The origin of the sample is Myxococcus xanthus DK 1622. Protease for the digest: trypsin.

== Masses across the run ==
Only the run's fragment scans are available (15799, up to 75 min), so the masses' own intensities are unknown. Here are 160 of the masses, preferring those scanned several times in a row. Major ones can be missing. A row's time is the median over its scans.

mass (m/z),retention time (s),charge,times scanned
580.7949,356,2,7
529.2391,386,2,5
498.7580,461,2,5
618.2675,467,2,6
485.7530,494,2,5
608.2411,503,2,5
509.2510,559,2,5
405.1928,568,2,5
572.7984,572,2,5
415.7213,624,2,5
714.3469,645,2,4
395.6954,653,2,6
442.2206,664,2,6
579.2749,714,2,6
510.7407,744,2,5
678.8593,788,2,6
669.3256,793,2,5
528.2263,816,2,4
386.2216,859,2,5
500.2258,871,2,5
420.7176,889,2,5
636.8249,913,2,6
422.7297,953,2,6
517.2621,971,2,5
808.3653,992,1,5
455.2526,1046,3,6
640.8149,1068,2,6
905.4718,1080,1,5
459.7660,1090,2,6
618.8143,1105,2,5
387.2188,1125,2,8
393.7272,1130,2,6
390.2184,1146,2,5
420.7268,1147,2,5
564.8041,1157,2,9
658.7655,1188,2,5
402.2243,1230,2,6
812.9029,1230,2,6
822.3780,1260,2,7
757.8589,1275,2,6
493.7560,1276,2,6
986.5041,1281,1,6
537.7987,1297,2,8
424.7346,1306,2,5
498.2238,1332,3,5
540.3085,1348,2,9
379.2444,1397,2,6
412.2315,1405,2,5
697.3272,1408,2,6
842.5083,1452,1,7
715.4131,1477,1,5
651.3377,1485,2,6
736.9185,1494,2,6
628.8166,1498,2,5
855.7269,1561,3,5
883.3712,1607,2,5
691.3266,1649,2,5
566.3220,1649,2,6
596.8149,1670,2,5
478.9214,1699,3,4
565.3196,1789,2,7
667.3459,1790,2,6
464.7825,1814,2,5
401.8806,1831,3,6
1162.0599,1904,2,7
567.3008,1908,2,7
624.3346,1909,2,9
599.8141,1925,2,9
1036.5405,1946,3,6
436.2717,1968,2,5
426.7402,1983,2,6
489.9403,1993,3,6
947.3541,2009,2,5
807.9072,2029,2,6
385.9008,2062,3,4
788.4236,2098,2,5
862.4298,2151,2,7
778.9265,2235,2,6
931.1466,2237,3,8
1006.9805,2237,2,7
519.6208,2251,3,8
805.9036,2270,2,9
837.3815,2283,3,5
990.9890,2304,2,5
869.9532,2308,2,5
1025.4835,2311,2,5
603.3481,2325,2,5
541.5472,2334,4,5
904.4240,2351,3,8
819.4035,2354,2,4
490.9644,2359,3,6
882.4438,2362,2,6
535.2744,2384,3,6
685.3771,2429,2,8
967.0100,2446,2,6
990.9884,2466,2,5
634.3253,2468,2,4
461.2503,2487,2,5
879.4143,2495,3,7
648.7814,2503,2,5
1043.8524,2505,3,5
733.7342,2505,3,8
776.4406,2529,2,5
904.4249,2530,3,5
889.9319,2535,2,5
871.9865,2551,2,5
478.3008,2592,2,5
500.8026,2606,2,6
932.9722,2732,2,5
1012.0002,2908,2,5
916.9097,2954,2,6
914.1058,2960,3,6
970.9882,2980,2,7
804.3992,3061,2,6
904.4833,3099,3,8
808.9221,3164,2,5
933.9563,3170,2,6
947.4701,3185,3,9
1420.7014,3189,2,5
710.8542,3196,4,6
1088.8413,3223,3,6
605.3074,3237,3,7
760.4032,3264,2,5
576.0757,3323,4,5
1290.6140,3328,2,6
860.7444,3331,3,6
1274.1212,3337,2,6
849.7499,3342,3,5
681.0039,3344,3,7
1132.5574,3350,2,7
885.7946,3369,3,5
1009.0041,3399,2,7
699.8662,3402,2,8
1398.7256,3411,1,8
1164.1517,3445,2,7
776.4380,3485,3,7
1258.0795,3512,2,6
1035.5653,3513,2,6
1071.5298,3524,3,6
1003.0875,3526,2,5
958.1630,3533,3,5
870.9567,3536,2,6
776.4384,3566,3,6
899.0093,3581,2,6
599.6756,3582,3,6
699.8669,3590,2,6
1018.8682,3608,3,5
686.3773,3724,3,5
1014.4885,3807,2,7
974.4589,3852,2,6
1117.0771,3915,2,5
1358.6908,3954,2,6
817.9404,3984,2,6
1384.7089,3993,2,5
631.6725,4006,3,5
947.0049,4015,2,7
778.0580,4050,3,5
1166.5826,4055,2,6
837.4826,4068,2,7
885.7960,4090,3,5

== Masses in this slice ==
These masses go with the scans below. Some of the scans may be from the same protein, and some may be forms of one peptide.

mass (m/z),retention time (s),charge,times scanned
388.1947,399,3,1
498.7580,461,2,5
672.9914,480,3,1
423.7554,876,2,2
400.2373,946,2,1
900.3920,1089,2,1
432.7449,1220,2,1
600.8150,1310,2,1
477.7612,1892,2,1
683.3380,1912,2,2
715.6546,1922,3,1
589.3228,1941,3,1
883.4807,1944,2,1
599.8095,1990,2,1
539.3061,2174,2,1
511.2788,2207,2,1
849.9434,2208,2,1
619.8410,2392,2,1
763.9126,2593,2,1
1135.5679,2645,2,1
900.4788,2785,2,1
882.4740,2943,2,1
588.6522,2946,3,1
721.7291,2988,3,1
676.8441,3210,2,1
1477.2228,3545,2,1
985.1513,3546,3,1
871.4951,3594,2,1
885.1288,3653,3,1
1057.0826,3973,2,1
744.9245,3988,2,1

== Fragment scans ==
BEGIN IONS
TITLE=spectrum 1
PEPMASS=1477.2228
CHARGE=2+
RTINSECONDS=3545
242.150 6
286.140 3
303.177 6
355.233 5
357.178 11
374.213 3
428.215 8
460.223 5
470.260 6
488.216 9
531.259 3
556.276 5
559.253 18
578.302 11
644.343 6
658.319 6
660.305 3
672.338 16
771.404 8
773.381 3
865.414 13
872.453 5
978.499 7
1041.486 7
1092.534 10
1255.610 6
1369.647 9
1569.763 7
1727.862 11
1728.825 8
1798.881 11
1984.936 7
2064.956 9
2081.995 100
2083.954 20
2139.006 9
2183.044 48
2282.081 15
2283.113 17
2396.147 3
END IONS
Identified fragments:
- internal GLA, 242.150
- internal DGL, 286.140
- y3, 303.177
- internal GLAL, 355.233
- internal ADGL, 357.178
- y4, 374.213
- a5, 460.223
- b5, 488.216
- a6, 531.259
- b6, 559.253
- y6, 578.302
- a7, 644.343
- b7, 672.338
- b8, 771.404
- y9, 865.414
- b9, 872.453
- y10, 978.499
- y21++, 1041.486
- y11, 1092.534
- y12, 1255.610
- y13, 1369.647
- y15, 1569.763
- y18, 1798.881
- y20, 1984.936
- y21-NH3, 2064.956
- y21, 2081.995
- y22, 2183.044
- y23, 2282.081
Call: MADGLALVTPGEAGTSLNYNLGTEGFAGAR
Confidence: 0.99
Other contenders: nothing close
From: Receptor family ligand-binding protein (MXAN_1262, Q1DCV4)

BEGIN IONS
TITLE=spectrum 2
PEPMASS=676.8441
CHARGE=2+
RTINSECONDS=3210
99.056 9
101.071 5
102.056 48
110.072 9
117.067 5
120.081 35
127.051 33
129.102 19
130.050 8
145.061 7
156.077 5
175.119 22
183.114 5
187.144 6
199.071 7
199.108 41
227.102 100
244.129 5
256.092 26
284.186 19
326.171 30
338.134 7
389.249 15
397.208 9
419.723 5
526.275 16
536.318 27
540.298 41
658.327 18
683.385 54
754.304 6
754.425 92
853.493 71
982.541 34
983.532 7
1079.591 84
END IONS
Identified fragments:
- immonium E, 102.056
- a2, 117.067
- immonium F, 120.081
- b2-H2O, 127.051
- b2, 145.061
- y1, 175.119
- internal EP-CO, 199.108
- internal EP, 227.102
- b3-H2O, 256.092
- internal PEV, 326.171
- y3, 389.249
- internal PEVA, 397.208
- y4, 536.318
- y9++, 540.298
- y5, 683.385
- y6, 754.425
- y7, 853.493
- y8, 982.541
- y9, 1079.591
Call: GSEPEVAFFTLR
Confidence: 0.99
Other contenders: nothing close
From: Ser/Thr protein phosphatase family protein (MXAN_6972, Q1CWY6)

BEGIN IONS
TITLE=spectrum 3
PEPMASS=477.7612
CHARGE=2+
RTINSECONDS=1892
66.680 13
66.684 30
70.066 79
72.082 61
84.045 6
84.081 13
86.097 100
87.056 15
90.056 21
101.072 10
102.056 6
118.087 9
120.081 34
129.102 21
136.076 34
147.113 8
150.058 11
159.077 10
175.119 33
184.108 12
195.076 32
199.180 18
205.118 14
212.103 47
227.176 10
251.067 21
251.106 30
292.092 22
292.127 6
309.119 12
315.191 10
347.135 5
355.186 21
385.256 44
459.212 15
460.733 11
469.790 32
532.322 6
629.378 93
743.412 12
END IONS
Identified fragments:
- immonium P, 70.066
- immonium L/I, 86.097
- a1, 87.056
- immonium F, 120.081
- y1, 175.119
- a2, 184.108
- b2-NH3, 195.076
- b2, 212.103
- b3-NH3, 309.119
- y5++, 315.191
- y3, 385.256
- y4, 532.322
- y5, 629.378
- y6, 743.412
Call: NPNPFPLR
Confidence: 0.99
Other contenders: nothing close
From: Water stress and hypersensitive response domain-containing protein (MXAN_1312, Q1DCQ4)

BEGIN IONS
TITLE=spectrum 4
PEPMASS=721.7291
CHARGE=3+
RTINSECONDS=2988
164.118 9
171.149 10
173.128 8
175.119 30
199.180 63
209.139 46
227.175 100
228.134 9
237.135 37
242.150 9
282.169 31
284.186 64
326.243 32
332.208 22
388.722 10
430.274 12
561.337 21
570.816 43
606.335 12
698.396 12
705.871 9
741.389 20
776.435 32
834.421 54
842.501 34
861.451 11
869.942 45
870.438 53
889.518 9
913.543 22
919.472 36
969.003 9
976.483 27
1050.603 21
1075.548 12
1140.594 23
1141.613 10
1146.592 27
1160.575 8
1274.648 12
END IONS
Identified fragments:
- y1, 175.119
- a2, 199.180
- b2, 227.175
- internal VAG, 228.134
- internal VAA, 242.150
- b3, 326.243
- y4, 430.274
- y14++, 705.871
- y15++, 741.389
- y17++, 834.421
- y8, 842.501
- y18++, 869.942
- y18++ M+1, 870.438
- y9, 913.543
- y19++, 919.472
- y20++, 969.003
- y10, 1050.603
Call: ILVVAGEASGDTHAAELVAALR
Confidence: 0.99
Other contenders: nothing close
From: Lipid-A-disaccharide synthase (lpxB, Q1D393)

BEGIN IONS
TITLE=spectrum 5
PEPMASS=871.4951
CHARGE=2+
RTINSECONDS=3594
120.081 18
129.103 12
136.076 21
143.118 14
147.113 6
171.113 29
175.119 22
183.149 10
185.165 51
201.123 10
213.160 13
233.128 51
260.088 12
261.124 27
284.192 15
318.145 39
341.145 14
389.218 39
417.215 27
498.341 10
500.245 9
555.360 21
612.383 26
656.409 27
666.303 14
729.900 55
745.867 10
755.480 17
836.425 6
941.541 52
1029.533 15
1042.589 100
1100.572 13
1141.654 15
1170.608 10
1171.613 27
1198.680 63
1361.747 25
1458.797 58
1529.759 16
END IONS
Identified fragments:
- immonium Y, 136.076
- a2, 143.118
- b2, 171.113
- y1, 175.119
- internal VT, 201.123
- internal PY-CO, 233.128
- internal PY, 261.124
- internal PYG, 318.145
- internal PYGV, 417.215
- y4, 498.341
- y5, 555.360
- y6, 656.409
- y14++, 729.900
- y7, 755.480
- y9, 941.541
- y10, 1042.589
- y11, 1141.654
- y12, 1198.680
- y13, 1361.747
- y14, 1458.797
Call: GLLPYGVTGEVTGPLLR
Confidence: 0.99
Other contenders: nothing close
From: Water stress and hypersensitive response domain-containing protein (MXAN_1312, Q1DCQ4)

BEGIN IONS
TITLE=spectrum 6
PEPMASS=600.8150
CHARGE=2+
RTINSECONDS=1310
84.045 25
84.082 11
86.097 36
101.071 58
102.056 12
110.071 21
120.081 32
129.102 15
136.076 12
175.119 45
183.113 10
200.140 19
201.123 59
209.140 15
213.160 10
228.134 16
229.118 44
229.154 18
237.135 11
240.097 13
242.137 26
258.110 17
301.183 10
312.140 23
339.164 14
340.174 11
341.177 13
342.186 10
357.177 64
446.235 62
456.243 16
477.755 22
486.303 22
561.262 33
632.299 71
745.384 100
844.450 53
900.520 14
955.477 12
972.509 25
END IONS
Identified fragments:
- immonium E-H2O, 84.045
- immonium L/I, 86.097
- immonium Q, 101.071
- immonium E, 102.056
- y1, 175.119
- internal QV-CO, 200.140
- a2, 201.123
- internal VL, 213.160
- internal QV, 228.134
- b2, 229.118
- internal EQ-H2O, 240.097
- internal EQ, 258.110
- b3-H2O, 339.164
- b3, 357.177
- y4, 446.235
- b4, 456.243
- y9-H2O++, 477.755
- y5, 561.262
- y6, 632.299
- y7, 745.384
- y8, 844.450
- y9-NH3, 955.477
- y9, 972.509
Call: VEQVLADGVDR
Confidence: 0.99
Other contenders: nothing close
From: Bacterial Ig-like domain (Group 1)/fibronectin type III domain protein (MXAN_5837, Q1D049)

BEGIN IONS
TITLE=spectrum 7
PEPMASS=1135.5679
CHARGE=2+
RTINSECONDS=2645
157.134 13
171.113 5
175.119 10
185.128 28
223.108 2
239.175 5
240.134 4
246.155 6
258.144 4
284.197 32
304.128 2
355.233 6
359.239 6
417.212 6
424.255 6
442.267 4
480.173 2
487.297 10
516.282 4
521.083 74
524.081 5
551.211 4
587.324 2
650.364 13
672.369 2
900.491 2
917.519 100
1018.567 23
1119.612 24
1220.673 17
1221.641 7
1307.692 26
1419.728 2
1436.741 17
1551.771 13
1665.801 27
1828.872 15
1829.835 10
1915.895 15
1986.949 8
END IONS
Identified fragments:
- a2, 157.134
- internal VA, 171.113
- y1, 175.119
- b2, 185.128
- internal VAS-H2O, 240.134
- y2, 246.155
- internal VAS, 258.144
- b3, 284.197
- b4, 355.233
- y3, 359.239
- b5-H2O, 424.255
- b5, 442.267
- internal SYND, 480.173
- y4, 487.297
- b6-H2O, 587.324
- y5, 650.364
- internal PGLYQL, 672.369
- y8-NH3, 900.491
- y8, 917.519
- y9, 1018.567
- y10, 1119.612
- y11, 1220.673
- y12, 1307.692
- y13-NH3, 1419.728
- y13, 1436.741
- y14, 1551.771
- y15, 1665.801
- y16, 1828.872
- y17, 1915.895
- y18, 1986.949
Call: AIVASYNDESTTTPGLYQLAR
Confidence: 0.99
Other contenders: nothing close
From: Uncharacterized protein (MXAN_4685, Q1D3C2)

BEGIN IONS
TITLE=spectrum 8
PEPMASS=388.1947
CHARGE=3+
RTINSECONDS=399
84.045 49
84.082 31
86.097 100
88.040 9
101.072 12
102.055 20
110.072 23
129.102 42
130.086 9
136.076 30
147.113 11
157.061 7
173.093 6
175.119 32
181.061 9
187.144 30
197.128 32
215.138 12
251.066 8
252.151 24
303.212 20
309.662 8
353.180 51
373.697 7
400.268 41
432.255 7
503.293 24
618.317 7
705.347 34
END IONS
Identified fragments:
- immonium E-H2O, 84.045
- immonium K-NH3, 84.082
- immonium L/I, 86.097
- immonium D, 88.040
- a1, 101.072
- immonium E, 102.055
- y1, 175.119
- internal TL-CO, 187.144
- internal TL-H2O, 197.128
- internal TL, 215.138
- y4++, 252.151
- y2, 303.212
- y5++, 309.662
- y6++, 353.180
- y3, 432.255
- y4, 503.293
- y5, 618.317
- y6, 705.347
Call: QDTLSDAEKR
Confidence: 0.99
Other contenders: nothing close
From: Tetratricopeptide repeat protein (MXAN_0032, Q1DGA8)

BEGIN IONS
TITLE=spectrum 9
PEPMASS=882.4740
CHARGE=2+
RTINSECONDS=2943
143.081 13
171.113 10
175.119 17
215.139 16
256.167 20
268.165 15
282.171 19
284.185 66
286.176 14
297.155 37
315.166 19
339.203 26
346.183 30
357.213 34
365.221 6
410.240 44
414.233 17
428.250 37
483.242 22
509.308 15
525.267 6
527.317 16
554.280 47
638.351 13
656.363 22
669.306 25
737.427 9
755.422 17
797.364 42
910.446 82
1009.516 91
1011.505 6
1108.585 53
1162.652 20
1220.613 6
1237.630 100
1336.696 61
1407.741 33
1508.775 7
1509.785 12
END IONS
Identified fragments:
- b2, 143.081
- internal AV, 171.113
- y1, 175.119
- internal LT, 215.139
- b3, 256.167
- internal ALT-H2O, 268.165
- internal ALT, 286.176
- b4-H2O, 339.203
- y3, 346.183
- b4, 357.213
- b5-H2O, 410.240
- b5, 428.250
- y4, 483.242
- b6-H2O, 509.308
- b6, 527.317
- y5, 554.280
- b7-H2O, 638.351
- b7, 656.363
- y6, 669.306
- b8, 755.422
- y7, 797.364
- y8, 910.446
- y9, 1009.516
- y10, 1108.585
- y11, 1237.630
- y12, 1336.696
- y13, 1407.741
- y14, 1508.775
- y14 M+1, 1509.785
Call: AALTAVEVVLQDAHGNR
Confidence: 0.99
Other contenders: nothing close
From: Bacterial Ig-like domain (Group 1)/fibronectin type III domain protein (MXAN_5837, Q1D049)

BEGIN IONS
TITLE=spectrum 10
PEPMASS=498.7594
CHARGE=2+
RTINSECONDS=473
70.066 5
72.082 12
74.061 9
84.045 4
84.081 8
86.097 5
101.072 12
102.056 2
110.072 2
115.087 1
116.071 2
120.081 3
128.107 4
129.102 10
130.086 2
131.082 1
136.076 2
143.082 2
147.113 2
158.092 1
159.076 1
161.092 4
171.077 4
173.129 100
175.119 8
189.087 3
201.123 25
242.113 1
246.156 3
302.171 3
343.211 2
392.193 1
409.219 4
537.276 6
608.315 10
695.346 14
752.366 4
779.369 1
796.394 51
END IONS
Identified fragments:
- immonium V, 72.082
- a1, 74.061
- immonium Q-NH3, 84.045
- immonium Q, 101.072
- internal SA-CO, 131.082
- immonium Y, 136.076
- y1-NH3, 158.092
- internal SA, 159.076
- internal TS-CO, 161.092
- internal TS-H2O, 171.077
- a2, 173.129
- y1, 175.119
- internal TS, 189.087
- b2, 201.123
- y2, 246.156
- b3, 302.171
- y3-NH3, 392.193
- y3, 409.219
- y4, 537.276
- y5, 608.315
- y6, 695.346
- y7-NH3, 779.369
- y7, 796.394
Call: TVTSAQYAR
Confidence: 0.99
Other contenders: nothing close
From: Receptor family ligand-binding protein (MXAN_1262, Q1DCV4)

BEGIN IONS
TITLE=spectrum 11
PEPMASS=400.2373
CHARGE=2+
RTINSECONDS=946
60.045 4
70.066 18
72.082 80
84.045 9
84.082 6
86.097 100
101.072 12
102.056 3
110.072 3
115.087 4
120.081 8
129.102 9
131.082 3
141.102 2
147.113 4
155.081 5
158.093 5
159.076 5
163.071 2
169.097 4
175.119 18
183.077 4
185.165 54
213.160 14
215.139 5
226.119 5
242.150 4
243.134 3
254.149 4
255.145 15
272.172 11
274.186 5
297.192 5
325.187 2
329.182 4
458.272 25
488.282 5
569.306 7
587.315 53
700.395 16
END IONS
Identified fragments:
- immonium S, 60.045
- immonium P, 70.066
- immonium V, 72.082
- immonium E-H2O, 84.045
- immonium L/I, 86.097
- immonium E, 102.056
- y1-NH3, 158.093
- y1, 175.119
- a2, 185.165
- b2, 213.160
- internal LE-CO, 215.139
- internal LE, 243.134
- y2-NH3, 255.145
- y2, 272.172
- y4, 458.272
- y5-H2O, 569.306
- y5, 587.315
- y6, 700.395
Call: VLESVPR
Confidence: 0.99
Other contenders: nothing close
From: Tetratricopeptide repeat protein (MXAN_0032, Q1DGA8)

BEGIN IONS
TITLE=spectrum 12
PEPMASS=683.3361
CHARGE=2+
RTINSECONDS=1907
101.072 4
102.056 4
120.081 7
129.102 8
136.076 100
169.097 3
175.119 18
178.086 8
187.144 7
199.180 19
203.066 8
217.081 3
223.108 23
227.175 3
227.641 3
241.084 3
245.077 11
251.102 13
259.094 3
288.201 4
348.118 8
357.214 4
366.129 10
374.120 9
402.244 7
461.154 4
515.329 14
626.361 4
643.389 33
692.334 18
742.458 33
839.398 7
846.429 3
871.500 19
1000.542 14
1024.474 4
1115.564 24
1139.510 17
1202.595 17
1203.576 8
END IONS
Identified fragments:
- immonium Q, 101.072
- immonium E, 102.056
- immonium Y, 136.076
- y1, 175.119
- internal SD, 203.066
- internal DE-CO, 217.081
- a2, 223.108
- internal DE, 245.077
- b2, 251.102
- internal EE, 259.094
- y2, 288.201
- b3-H2O, 348.118
- b3, 366.129
- internal DEE, 374.120
- y3, 402.244
- internal SDEE, 461.154
- y4, 515.329
- y5-NH3, 626.361
- y5, 643.389
- y6, 742.458
- y7, 871.500
- y8, 1000.542
- y9, 1115.564
- y10, 1202.595
Call: YSDEEVQLNLR
Confidence: 0.99
Other contenders: nothing close
From: Water stress and hypersensitive response domain-containing protein (MXAN_1312, Q1DCQ4)

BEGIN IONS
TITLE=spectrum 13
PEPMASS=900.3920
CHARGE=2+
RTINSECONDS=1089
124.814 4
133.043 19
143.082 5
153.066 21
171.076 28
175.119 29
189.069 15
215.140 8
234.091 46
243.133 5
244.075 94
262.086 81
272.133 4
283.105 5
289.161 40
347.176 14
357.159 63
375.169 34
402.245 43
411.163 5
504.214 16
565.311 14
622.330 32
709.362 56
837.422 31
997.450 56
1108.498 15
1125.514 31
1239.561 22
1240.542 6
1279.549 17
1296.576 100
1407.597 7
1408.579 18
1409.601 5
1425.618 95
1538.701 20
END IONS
Identified fragments:
- a1, 133.043
- y1, 175.119
- internal TI, 215.140
- a2, 234.091
- internal IE, 243.133
- b2-H2O, 244.075
- b2, 262.086
- y2-NH3, 272.133
- y2, 289.161
- a3, 347.176
- b3-H2O, 357.159
- b3, 375.169
- y3, 402.245
- b4, 504.214
- y4, 565.311
- y5, 622.330
- y6, 709.362
- y7, 837.422
- y8, 997.450
- y9-NH3, 1108.498
- y9, 1125.514
- y10, 1239.561
- y11-NH3, 1279.549
- y11, 1296.576
- y12-H2O, 1407.597
- y12-NH3, 1408.579
- y12, 1425.618
- y13, 1538.701
Call: C[Carbamidomethyl]TIEGNQC[Carbamidomethyl]QSGYLNR
Confidence: 0.99
Other contenders: nothing close
From: Adventurous gliding motility protein CglB (cglB, Q1D7V5)

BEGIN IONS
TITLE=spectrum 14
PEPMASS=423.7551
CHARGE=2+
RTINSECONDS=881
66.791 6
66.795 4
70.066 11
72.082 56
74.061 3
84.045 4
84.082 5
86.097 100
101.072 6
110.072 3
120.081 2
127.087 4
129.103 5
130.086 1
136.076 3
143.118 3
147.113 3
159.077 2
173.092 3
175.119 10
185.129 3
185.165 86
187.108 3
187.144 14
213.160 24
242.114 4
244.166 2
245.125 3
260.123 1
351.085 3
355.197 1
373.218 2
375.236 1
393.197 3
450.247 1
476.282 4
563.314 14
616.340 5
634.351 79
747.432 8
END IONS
Identified fragments:
- immonium V, 72.082
- immonium T, 74.061
- immonium L/I, 86.097
- internal AT, 173.092
- y1, 175.119
- internal LA, 185.129
- a2, 185.165
- internal VS, 187.108
- b2, 213.160
- y2-NH3, 245.125
- y5, 563.314
- y6-H2O, 616.340
- y6, 634.351
- y7, 747.432
Call: VLATTVSR
Confidence: 0.99
Other contenders: nothing close
From: histidinol-phosphate transaminase (hisC, Q1D4M0)

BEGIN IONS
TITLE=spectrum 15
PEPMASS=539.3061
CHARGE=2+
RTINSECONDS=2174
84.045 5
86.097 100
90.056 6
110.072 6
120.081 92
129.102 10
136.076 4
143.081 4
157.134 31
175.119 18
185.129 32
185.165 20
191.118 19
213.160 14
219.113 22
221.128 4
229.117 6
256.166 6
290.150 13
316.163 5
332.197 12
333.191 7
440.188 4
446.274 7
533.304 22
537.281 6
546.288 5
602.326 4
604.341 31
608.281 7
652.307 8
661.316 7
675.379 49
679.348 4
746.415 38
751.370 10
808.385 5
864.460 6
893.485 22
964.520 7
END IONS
Identified fragments:
- immonium L/I, 86.097
- immonium F, 120.081
- internal AA, 143.081
- a2, 157.134
- y1, 175.119
- b2, 185.129
- internal AF-CO, 191.118
- internal AF, 219.113
- internal AFA, 290.150
- y3-NH3, 316.163
- b3, 332.197
- y3, 333.191
- y4, 446.274
- y5, 533.304
- y6, 604.341
- y7, 675.379
- y8, 746.415
- y9, 893.485
- y10, 964.520
Call: LAFAAASLSAR
Confidence: 0.99
Other contenders: nothing close
From: Bacterial Ig-like domain (Group 1)/fibronectin type III domain protein (MXAN_5837, Q1D049)

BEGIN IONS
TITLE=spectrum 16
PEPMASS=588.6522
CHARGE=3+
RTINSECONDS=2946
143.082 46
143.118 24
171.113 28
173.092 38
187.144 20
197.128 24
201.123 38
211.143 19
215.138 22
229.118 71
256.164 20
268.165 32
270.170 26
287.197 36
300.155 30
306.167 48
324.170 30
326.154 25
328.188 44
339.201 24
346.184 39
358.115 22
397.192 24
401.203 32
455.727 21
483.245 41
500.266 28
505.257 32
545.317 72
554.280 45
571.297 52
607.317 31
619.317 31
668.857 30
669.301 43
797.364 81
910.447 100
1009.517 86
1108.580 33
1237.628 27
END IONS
Same neutral mass as scan 9, at another charge and at about the same time. Recurring here: that scan's y4, y5, y6, y7, y8, y9, y10 and y11.
Identified fragments:
- b2, 143.082
- internal AV-CO, 143.118
- internal AV, 171.113
- internal TA, 173.092
- internal LT-CO, 187.144
- internal LT-H2O, 197.128
- internal VE-CO, 201.123
- internal LT, 215.138
- internal VE, 229.118
- b3, 256.164
- internal AVE, 300.155
- y6-H2O++, 326.154
- internal VEV, 328.188
- b4-H2O, 339.201
- y3, 346.184
- internal TAVE, 401.203
- y8++, 455.727
- y4, 483.245
- y9++, 505.257
- y5, 554.280
- y11++, 619.317
- y12++, 668.857
- y6, 669.301
- y7, 797.364
- y8, 910.447
- y9, 1009.517
- y10, 1108.580
- y11, 1237.628
Call: AALTAVEVVLQDAHGNR
Confidence: 0.99
Other contenders: nothing close
From: Bacterial Ig-like domain (Group 1)/fibronectin type III domain protein (MXAN_5837, Q1D049)

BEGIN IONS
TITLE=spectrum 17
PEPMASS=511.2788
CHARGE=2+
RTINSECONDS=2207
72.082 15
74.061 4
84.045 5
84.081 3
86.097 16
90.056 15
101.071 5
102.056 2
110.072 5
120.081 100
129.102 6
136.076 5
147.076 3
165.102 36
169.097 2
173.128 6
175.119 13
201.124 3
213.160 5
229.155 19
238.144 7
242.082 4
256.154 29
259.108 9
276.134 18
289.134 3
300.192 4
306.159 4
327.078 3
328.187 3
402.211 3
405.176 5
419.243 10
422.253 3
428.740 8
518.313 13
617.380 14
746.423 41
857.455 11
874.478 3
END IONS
Identified fragments:
- immonium V, 72.082
- immonium E-H2O, 84.045
- immonium L/I, 86.097
- immonium Q, 101.071
- immonium E, 102.056
- immonium F, 120.081
- y1, 175.119
- internal VL, 213.160
- b2-NH3, 259.108
- b2, 276.134
- y2-NH3, 289.134
- y2, 306.159
- internal EVV, 328.187
- b3, 405.176
- y3, 419.243
- y7-H2O++, 428.740
- y4, 518.313
- y5, 617.380
- y6, 746.423
- y7-NH3, 857.455
- y7, 874.478
Call: FQEVVLMR
Confidence: 0.99
Other contenders: nothing close
From: Bacterial Ig-like domain (Group 1)/fibronectin type III domain protein (MXAN_5837, Q1D049)

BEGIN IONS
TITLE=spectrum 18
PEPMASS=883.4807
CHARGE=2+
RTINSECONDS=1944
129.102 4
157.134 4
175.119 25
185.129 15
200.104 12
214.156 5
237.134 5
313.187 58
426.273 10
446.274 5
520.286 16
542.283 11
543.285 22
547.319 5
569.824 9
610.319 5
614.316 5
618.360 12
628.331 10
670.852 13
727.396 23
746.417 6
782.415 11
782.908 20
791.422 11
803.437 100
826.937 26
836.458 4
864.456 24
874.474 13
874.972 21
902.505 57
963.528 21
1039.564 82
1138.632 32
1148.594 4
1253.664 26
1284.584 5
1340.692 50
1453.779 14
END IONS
Identified fragments:
- a2, 157.134
- y1, 175.119
- b2, 185.129
- internal AQ, 200.104
- internal VH, 237.134
- b3, 313.187
- b4, 426.273
- y4, 446.274
- y10++, 520.286
- y5, 547.319
- y11++, 569.824
- b12++, 610.319
- y6, 618.360
- b6, 628.331
- y13++, 670.852
- b7, 727.396
- y7, 746.417
- y15-H2O++, 782.415
- y15-NH3++, 782.908
- y15++, 791.422
- y8, 803.437
- y16++, 826.937
- a8, 836.458
- b8, 864.456
- prec-H2O++, 874.474
- prec-NH3++, 874.972
- y9, 902.505
- b9, 963.528
- y10, 1039.564
- y11, 1138.632
- y12, 1253.664
- y13, 1340.692
- y14, 1453.779
Call: IAQLSDVHVGQATSALR
Confidence: 0.99
Other contenders: nothing close
From: Ser/Thr protein phosphatase family protein (MXAN_6972, Q1CWY6)

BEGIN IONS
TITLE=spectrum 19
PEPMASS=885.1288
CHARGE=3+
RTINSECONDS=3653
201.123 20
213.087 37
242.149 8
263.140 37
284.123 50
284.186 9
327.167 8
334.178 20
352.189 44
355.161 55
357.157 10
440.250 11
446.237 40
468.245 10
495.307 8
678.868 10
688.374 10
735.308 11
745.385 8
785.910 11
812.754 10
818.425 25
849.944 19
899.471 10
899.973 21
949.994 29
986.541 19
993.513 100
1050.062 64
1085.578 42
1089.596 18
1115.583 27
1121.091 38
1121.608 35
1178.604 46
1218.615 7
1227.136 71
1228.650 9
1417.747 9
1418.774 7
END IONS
Identified fragments:
- b2, 201.123
- internal PD, 213.087
- internal PDA, 284.123
- internal PDAA, 355.161
- y4, 446.237
- internal PDAAL, 468.245
- y12++, 678.868
- y7, 745.385
- y14++, 785.910
- y23+++, 818.425
- y15++, 849.944
- y16++, 899.471
- y16++ M+1, 899.973
- y17++, 949.994
- y18++, 993.513
- y19++, 1050.062
- y20++, 1085.578
- y21++, 1121.091
- y22++, 1178.604
- y23-NH3++, 1218.615
- y23++, 1227.136
Call: SLPDAALSTVQVDRVEQVLADGVDR
Confidence: 0.99
Other contenders: nothing close
From: Bacterial Ig-like domain (Group 1)/fibronectin type III domain protein (MXAN_5837, Q1D049)

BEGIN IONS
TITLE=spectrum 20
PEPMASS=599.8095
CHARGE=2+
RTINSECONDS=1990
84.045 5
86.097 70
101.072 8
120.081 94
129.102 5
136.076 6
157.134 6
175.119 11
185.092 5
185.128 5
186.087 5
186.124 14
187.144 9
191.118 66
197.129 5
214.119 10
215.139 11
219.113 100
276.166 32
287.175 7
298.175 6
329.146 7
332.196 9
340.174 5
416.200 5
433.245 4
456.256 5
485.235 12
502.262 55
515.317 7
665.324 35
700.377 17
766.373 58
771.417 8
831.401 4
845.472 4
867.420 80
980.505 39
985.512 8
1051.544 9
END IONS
Identified fragments:
- immonium E-H2O, 84.045
- immonium L/I, 86.097
- immonium F, 120.081
- immonium Y, 136.076
- internal AL-CO, 157.134
- y1, 175.119
- internal AL, 185.128
- internal LT-CO, 187.144
- a2, 191.118
- internal LT-H2O, 197.129
- internal LT, 215.139
- b2, 219.113
- y2, 276.166
- b3, 332.196
- b4, 433.245
- y4-NH3, 485.235
- y4, 502.262
- y5, 665.324
- y6, 766.373
- y7, 867.420
- y8, 980.505
- y9, 1051.544
Call: FALTTYPETR
Confidence: 0.99
Other contenders: nothing close
From: Adventurous gliding motility protein CglB (cglB, Q1D7V5)
Likely co-fragmented peptide: NVDVAPFPPSR/2 at m/z 599.81, with b2 214.119, b3 329.146, y4 456.256, y6 700.377, y7 771.417, y9 985.512

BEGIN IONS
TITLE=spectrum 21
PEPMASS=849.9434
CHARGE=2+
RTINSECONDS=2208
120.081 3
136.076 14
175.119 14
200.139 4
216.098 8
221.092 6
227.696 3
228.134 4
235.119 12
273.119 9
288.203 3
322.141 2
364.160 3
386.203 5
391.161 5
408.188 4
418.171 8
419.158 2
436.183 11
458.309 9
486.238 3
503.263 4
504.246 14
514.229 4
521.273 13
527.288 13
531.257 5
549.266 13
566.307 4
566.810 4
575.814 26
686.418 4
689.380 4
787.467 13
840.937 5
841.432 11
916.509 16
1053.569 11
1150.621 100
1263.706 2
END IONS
Identified fragments:
- immonium Y, 136.076
- y1, 175.119
- internal NL-CO, 200.139
- internal TN, 216.098
- b2, 221.092
- internal NL, 228.134
- internal PH, 235.119
- internal GTN, 273.119
- y2, 288.203
- b3, 322.141
- internal PHE, 364.160
- internal GTNL, 386.203
- a4, 408.188
- b4-H2O, 418.171
- b4-NH3, 419.158
- b4, 436.183
- y4, 458.309
- a5, 521.273
- y9++, 527.288
- b5-H2O, 531.257
- b5, 549.266
- y10-H2O++, 566.810
- y10++, 575.814
- y6, 686.418
- y12++, 689.380
- y7, 787.467
- prec-H2O++, 840.937
- prec-NH3++, 841.432
- y8, 916.509
- y9, 1053.569
- y10, 1150.621
- y11, 1263.706
Call: YGTNLPHETVEAVLR
Confidence: 0.99
Other contenders: nothing close
From: Isocitrate dehydrogenase, NAD-dependent (MXAN_6337, Q1CYR1)

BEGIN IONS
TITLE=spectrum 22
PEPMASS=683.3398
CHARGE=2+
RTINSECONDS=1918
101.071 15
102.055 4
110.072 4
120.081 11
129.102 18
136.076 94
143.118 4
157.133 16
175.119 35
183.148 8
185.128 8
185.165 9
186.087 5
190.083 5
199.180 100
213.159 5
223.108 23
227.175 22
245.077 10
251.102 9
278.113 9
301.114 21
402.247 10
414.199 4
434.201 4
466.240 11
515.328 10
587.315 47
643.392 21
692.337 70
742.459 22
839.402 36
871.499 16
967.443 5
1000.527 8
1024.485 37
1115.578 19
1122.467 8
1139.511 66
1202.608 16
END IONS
The same precursor as scan 12 and at about the same time. Recurring here: that scan's y3, y4, y5, y6, y7, y8, y9 and y10.
Identified fragments:
- immonium Q, 101.071
- immonium E, 102.055
- immonium Y, 136.076
- y1, 175.119
- a2, 223.108
- b2, 251.102
- y3, 402.247
- y4, 515.328
- y5, 643.392
- y6, 742.459
- y7, 871.499
- y8, 1000.527
- y9, 1115.578
- y10, 1202.608
Call: YSDEEVQLNLR
Confidence: 0.90
Other contenders: nothing close
From: Water stress and hypersensitive response domain-containing protein (MXAN_1312, Q1DCQ4)

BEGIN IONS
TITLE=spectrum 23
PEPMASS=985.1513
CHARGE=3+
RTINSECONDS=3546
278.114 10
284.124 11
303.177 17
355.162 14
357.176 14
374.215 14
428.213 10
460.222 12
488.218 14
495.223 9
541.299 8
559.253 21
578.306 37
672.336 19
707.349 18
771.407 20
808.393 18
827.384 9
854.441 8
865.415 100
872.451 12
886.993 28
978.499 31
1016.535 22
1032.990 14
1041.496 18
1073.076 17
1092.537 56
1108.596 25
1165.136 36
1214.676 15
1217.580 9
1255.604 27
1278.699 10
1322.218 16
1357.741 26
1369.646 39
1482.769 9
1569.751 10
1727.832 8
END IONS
Same neutral mass as scan 1, in a different charge state and at about the same time. Recurring here: that scan's y6, y9, y10, y11, y12, y13, y15 and y21++.
Identified fragments:
- internal NY, 278.114
- internal PGE, 284.124
- y3, 303.177
- internal PGEA, 355.162
- internal ADGL, 357.176
- y4, 374.215
- a5, 460.222
- b5, 488.218
- b6, 559.253
- y6, 578.306
- b7, 672.336
- y7, 707.349
- b8, 771.407
- y8, 808.393
- b9-H2O, 854.441
- y9, 865.415
- b9, 872.451
- y10, 978.499
- y21-NH3++, 1032.990
- y21++, 1041.496
- y11, 1092.537
- y12, 1255.604
- y13, 1369.646
- y15, 1569.751
- y17, 1727.832
Call: MADGLALVTPGEAGTSLNYNLGTEGFAGAR
Confidence: 0.99
Other contenders: nothing close
From: Receptor family ligand-binding protein (MXAN_1262, Q1DCV4)

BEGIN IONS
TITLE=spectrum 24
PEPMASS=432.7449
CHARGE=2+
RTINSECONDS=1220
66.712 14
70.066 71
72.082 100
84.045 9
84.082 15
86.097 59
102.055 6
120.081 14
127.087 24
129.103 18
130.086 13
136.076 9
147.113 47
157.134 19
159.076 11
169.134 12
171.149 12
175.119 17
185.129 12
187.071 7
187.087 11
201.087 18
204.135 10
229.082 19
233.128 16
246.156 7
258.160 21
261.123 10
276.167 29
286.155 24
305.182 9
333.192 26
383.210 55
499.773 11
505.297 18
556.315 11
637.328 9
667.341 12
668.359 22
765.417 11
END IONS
Identified fragments:
- immonium P, 70.066
- immonium V, 72.082
- immonium K-NH3, 84.082
- immonium L/I, 86.097
- y1-H2O, 129.103
- y1-NH3, 130.086
- immonium Y, 136.076
- y1, 147.113
- internal TG, 159.076
- a2, 169.134
- y2, 204.135
- internal PY-CO, 233.128
- internal PY, 261.123
- y3, 305.182
- y7++, 383.210
- y5, 505.297
- y6, 668.359
- y7, 765.417
Call: VPYSLTGK
Confidence: 0.99
Other contenders: nothing close
From: Water stress and hypersensitive response domain-containing protein (MXAN_1312, Q1DCQ4)

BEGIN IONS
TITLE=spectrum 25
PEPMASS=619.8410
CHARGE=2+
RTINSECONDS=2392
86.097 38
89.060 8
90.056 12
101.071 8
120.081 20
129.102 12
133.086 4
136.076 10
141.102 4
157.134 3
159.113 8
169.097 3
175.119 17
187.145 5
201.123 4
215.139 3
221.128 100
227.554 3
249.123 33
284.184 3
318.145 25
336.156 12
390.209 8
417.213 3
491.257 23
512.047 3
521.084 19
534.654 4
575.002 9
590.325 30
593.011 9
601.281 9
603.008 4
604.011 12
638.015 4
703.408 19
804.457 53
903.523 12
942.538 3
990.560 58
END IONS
Identified fragments:
- immonium L/I, 86.097
- immonium F, 120.081
- y1, 175.119
- internal TL-CO, 187.145
- internal VT, 201.123
- internal TL, 215.139
- a2, 221.128
- b2, 249.123
- b3-H2O, 318.145
- b3, 336.156
- y4, 390.209
- b4-H2O, 417.213
- y5, 491.257
- y6, 590.325
- y7, 703.408
- y8, 804.457
- y9, 903.523
- y10, 990.560
Call: TFSVTLVTSGAR
Confidence: 0.99
Other contenders: nothing close
From: Bacterial Ig-like domain (Group 1)/fibronectin type III domain protein (MXAN_5837, Q1D049)

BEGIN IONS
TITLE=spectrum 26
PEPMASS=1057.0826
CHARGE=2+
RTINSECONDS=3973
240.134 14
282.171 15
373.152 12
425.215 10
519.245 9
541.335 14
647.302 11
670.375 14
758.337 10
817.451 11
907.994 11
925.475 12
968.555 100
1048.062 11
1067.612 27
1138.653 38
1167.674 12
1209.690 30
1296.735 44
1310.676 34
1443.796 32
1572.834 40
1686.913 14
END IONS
Identified fragments:
- b5, 541.335
- b6, 670.375
- b7, 817.451
- y10, 968.555
- prec-H2O++, 1048.062
- y11, 1067.612
- y12, 1138.653
- y13, 1209.690
- y14, 1296.735
- y15, 1443.796
- y16, 1572.834
Call: AVEKLEFSAAVPDVLAALGGR
Confidence: 0.90
Other contenders: nothing close
From: Isochorismatase family protein (MXAN_2947, Q1D866)

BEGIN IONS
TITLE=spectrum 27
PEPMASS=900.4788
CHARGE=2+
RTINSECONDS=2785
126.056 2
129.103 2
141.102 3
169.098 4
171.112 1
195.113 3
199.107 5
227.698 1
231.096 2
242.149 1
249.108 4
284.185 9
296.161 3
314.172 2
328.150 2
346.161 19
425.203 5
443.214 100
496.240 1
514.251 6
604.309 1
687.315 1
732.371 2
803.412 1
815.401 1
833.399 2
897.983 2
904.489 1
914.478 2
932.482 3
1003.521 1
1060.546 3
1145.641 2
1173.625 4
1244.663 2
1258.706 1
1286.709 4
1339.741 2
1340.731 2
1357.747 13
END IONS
Identified fragments:
- internal AP-CO, 141.102
- internal AP, 169.098
- internal PT-CO, 171.112
- internal PP, 195.113
- internal PT, 199.107
- y2-H2O, 231.096
- internal QL, 242.149
- y2, 249.108
- internal PPT, 296.161
- y3-H2O, 328.150
- y3, 346.161
- y4-H2O, 425.203
- y4, 443.214
- y5-H2O, 496.240
- y5, 514.251
- b6, 604.309
- b7, 732.371
- b8-H2O, 815.401
- a9, 904.489
- b9-H2O, 914.478
- b9, 932.482
- b10, 1060.546
- b11, 1173.625
- b12, 1286.709
- b13-H2O, 1339.741
- b13-NH3, 1340.731
- b13, 1357.747
Call: VKDGGFQTVQLIAPPTE
Confidence: 0.99
Other contenders: nothing close
From: Receptor family ligand-binding protein (MXAN_1262, Q1DCV4)

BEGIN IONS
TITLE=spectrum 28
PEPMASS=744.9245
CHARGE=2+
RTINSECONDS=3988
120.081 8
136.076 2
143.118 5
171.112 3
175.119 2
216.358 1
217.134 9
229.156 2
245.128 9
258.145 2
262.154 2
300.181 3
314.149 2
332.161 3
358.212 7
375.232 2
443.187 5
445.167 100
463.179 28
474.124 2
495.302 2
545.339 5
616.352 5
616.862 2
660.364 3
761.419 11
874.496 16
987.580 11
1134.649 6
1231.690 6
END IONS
Identified fragments:
- immonium F, 120.081
- a2, 143.118
- b2, 171.112
- y1, 175.119
- y2-NH3, 245.128
- b3, 258.145
- y2, 262.154
- internal SPF-H2O, 314.149
- internal SPF, 332.161
- y3-NH3, 358.212
- y3, 375.232
- y5, 545.339
- y11++, 616.352
- y6, 660.364
- y7, 761.419
- y8, 874.496
- y9, 987.580
- y10, 1134.649
- y11, 1231.690
Call: GLSPFLLTDAVLSR
Confidence: 0.99
Other contenders: nothing close
From: Isochorismatase family protein (MXAN_2947, Q1D866)

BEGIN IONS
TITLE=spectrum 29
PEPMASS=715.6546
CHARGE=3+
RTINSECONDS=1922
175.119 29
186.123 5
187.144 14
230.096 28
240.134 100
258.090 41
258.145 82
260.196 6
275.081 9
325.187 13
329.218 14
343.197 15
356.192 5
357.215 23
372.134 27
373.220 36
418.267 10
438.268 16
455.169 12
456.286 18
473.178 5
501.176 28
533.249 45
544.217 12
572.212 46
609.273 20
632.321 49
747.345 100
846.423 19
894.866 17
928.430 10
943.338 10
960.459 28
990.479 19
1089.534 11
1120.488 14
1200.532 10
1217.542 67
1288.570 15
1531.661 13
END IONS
Identified fragments:
- y1, 175.119
- internal PC[Carbamidomethyl]-CO, 230.096
- b3-H2O, 240.134
- internal PC[Carbamidomethyl], 258.090
- b3, 258.145
- internal C[Carbamidomethyl]N, 275.081
- a4, 329.218
- y3-NH3, 356.192
- b4, 357.215
- internal PC[Carbamidomethyl]N, 372.134
- y3, 373.220
- internal PC[Carbamidomethyl]GGE, 501.176
- y4, 533.249
- internal PC[Carbamidomethyl]GGEA, 572.212
- y10++, 609.273
- y5, 632.321
- y6, 747.345
- y7, 846.423
- y16++, 894.866
- b10, 928.430
- y8, 960.459
- y9, 1120.488
- y10, 1217.542
- y11, 1288.570
- y14, 1531.661
Call: GSIVPC[Carbamidomethyl]GGEAPC[Carbamidomethyl]NVDVC[Carbamidomethyl]PTR
Confidence: 0.99
Other contenders: nothing close
From: Adventurous gliding motility protein CglB (cglB, Q1D7V5)

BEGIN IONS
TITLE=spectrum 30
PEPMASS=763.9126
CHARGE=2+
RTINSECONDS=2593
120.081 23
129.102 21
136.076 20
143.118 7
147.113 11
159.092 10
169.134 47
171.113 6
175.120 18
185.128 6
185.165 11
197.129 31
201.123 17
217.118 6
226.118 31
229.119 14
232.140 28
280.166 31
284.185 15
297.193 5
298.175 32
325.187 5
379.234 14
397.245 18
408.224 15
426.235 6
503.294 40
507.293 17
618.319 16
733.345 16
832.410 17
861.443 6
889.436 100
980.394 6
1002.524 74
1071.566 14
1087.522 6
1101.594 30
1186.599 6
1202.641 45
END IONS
Identified fragments:
- internal LG-CO, 143.118
- internal PV-CO, 169.134
- internal LG, 171.113
- y1, 175.120
- internal PV, 197.129
- internal VT, 201.123
- b3, 226.118
- y2, 232.140
- internal PVT-H2O, 280.166
- a4, 297.193
- internal PVT, 298.175
- b4, 325.187
- internal PVTV, 397.245
- b5-H2O, 408.224
- b5, 426.235
- y5, 503.294
- b6-H2O, 507.293
- y6, 618.319
- y7, 733.345
- y8, 832.410
- y9, 889.436
- y10, 1002.524
- y11, 1101.594
- y12, 1202.641
Call: GAPVTVLGVDDGLTGR
Confidence: 0.99
Other contenders: nothing close
From: Ser/Thr protein phosphatase family protein (MXAN_6972, Q1CWY6)

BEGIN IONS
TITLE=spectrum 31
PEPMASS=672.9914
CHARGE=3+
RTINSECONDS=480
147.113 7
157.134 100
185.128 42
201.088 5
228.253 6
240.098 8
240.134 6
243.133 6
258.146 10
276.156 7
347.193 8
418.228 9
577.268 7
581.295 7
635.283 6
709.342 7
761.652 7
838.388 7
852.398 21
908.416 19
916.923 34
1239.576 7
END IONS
Identified fragments:
- y1, 147.113
- a2, 157.134
- b2, 185.128
- internal EA, 201.088
- internal LE, 243.133
- y2-H2O, 258.146
- y2, 276.156
- y3, 347.193
- y4, 418.228
- y5, 581.295
- y6, 709.342
- y7, 838.388
- y15++, 852.398
- y16-NH3++, 908.416
- y16++, 916.923
Call: ALEAEKHNQSAEQYAAEK
Confidence: 0.99
Other contenders: nothing close
From: Uncharacterized protein (MXAN_3234, Q1D7E0)

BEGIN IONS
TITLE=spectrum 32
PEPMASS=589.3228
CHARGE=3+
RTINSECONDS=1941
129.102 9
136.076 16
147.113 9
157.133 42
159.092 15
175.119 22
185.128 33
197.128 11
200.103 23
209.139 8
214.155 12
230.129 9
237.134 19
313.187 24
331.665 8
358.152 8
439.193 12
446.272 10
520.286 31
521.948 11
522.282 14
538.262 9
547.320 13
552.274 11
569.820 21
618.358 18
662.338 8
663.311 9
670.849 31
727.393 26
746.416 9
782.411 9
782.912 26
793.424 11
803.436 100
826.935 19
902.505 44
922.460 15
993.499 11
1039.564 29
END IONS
Same neutral mass as scan 18, at another charge and at about the same time. Shared peaks include that scan's y7, y8, y9, y10, y10++, y11++, y13++ and y16++.
Identified fragments:
- a2, 157.133
- y1, 175.119
- b2, 185.128
- internal AQ, 200.103
- internal VH-CO, 209.139
- internal VH, 237.134
- b3, 313.187
- internal SDVH, 439.193
- y4, 446.272
- y10++, 520.286
- y5, 547.320
- y11++, 569.820
- y6, 618.358
- y13-NH3++, 662.338
- y13++, 670.849
- b7, 727.393
- y7, 746.416
- y15-H2O++, 782.411
- y15-NH3++, 782.912
- y8, 803.436
- y16++, 826.935
- y9, 902.505
- y10, 1039.564
Call: IAQLSDVHVGQATSALR
Confidence: 0.99
Other contenders: nothing close
From: Ser/Thr protein phosphatase family protein (MXAN_6972, Q1CWY6)

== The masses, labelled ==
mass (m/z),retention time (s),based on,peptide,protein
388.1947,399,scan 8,QDTLSDAEKR,Tetratricopeptide repeat protein (Q1DGA8)
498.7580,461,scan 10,TVTSAQYAR,Receptor family ligand-binding protein (Q1DCV4)
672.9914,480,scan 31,ALEAEKHNQSAEQYAAEK,Uncharacterized protein (Q1D7E0)
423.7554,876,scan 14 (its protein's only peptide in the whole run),VLATTVSR,hisC (rests on one peptide)
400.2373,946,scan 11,VLESVPR,Tetratricopeptide repeat protein (Q1DGA8)
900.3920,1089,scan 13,C[Carbamidomethyl]TIEGNQC[Carbamidomethyl]QSGYLNR,cglB
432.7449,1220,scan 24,VPYSLTGK,Water stress and hypersensitive response domain-containing protein (Q1DCQ4)
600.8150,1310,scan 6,VEQVLADGVDR,Bacterial Ig-like domain (Group 1)/fibronectin type III domain protein (Q1D049)
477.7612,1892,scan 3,NPNPFPLR,Water stress and hypersensitive response domain-containing protein (Q1DCQ4)
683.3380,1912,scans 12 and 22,YSDEEVQLNLR,Water stress and hypersensitive response domain-containing protein (Q1DCQ4)
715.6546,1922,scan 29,GSIVPC[Carbamidomethyl]GGEAPC[Carbamidomethyl]NVDVC[Carbamidomethyl]PTR,cglB
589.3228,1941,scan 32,IAQLSDVHVGQATSALR,Ser/Thr protein phosphatase family protein (Q1CWY6)
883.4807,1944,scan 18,IAQLSDVHVGQATSALR,Ser/Thr protein phosphatase family protein (Q1CWY6)
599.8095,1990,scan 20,FALTTYPETR,cglB
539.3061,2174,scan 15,LAFAAASLSAR,Bacterial Ig-like domain (Group 1)/fibronectin type III domain protein (Q1D049)
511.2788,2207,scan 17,FQEVVLMR,Bacterial Ig-like domain (Group 1)/fibronectin type III domain protein (Q1D049)
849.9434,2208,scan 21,YGTNLPHETVEAVLR,"Isocitrate dehydrogenase, NAD-dependent (Q1CYR1)"
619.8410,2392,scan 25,TFSVTLVTSGAR,Bacterial Ig-like domain (Group 1)/fibronectin type III domain protein (Q1D049)
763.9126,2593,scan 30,GAPVTVLGVDDGLTGR,Ser/Thr protein phosphatase family protein (Q1CWY6)
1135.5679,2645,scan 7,AIVASYNDESTTTPGLYQLAR,Uncharacterized protein (Q1D3C2)
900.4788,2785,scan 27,VKDGGFQTVQLIAPPTE,Receptor family ligand-binding protein (Q1DCV4)
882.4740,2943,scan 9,AALTAVEVVLQDAHGNR,Bacterial Ig-like domain (Group 1)/fibronectin type III domain protein (Q1D049)
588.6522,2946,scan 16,AALTAVEVVLQDAHGNR,Bacterial Ig-like domain (Group 1)/fibronectin type III domain protein (Q1D049)
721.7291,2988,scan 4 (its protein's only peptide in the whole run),ILVVAGEASGDTHAAELVAALR,lpxB (rests on one peptide)
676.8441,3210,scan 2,GSEPEVAFFTLR,Ser/Thr protein phosphatase family protein (Q1CWY6)
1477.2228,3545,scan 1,MADGLALVTPGEAGTSLNYNLGTEGFAGAR,Receptor family ligand-binding protein (Q1DCV4)
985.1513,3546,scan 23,MADGLALVTPGEAGTSLNYNLGTEGFAGAR,Receptor family ligand-binding protein (Q1DCV4)
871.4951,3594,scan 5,GLLPYGVTGEVTGPLLR,Water stress and hypersensitive response domain-containing protein (Q1DCQ4)
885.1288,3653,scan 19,SLPDAALSTVQVDRVEQVLADGVDR,Bacterial Ig-like domain (Group 1)/fibronectin type III domain protein (Q1D049)
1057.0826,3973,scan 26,AVEKLEFSAAVPDVLAALGGR,Isochorismatase family protein (Q1D866)
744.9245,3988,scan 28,GLSPFLLTDAVLSR,Isochorismatase family protein (Q1D866)

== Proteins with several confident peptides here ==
- Scans 1, 10, 23 and 27: 3 peptides of Receptor family ligand-binding protein (MXAN_1262, Q1DCV4). These scans cover residues 248-256, 396-425 and 460-476 of its 476 residues.
- Scans 2, 18, 30 and 32: 3 peptides of Ser/Thr protein phosphatase family protein (MXAN_6972, Q1CWY6). These scans cover residues 74-90, 173-188 and 282-293 of its 300 residues.
- Scans 3, 5, 12, 22 and 24: 4 peptides of Water stress and hypersensitive response domain-containing protein (MXAN_1312, Q1DCQ4). These scans cover residues 189-199, 204-211 and 267-291 of its 298 residues.
- Scans 6, 9, 15, 16, 17, 19 and 25: 6 peptides of Bacterial Ig-like domain (Group 1)/fibronectin type III domain protein (MXAN_5837, Q1D049). These scans cover residues 40-64, 151-161, 216-223, 370-386 and 833-844 of its 1854 residues.
- Scans 8 and 11: 2 peptides of Tetratricopeptide repeat protein (MXAN_0032, Q1DGA8). These scans cover residues 11-20 and 79-85 of its 196 residues.
- Scans 13, 20 and 29: 3 peptides of Adventurous gliding motility protein CglB (cglB, Q1D7V5). These scans cover residues 77-96, 117-126 and 232-246 of its 416 residues.
- Scans 26 and 28: 2 peptides of Isochorismatase family protein (MXAN_2947, Q1D866). These scans cover residues 79-99 and 124-137 of its 183 residues.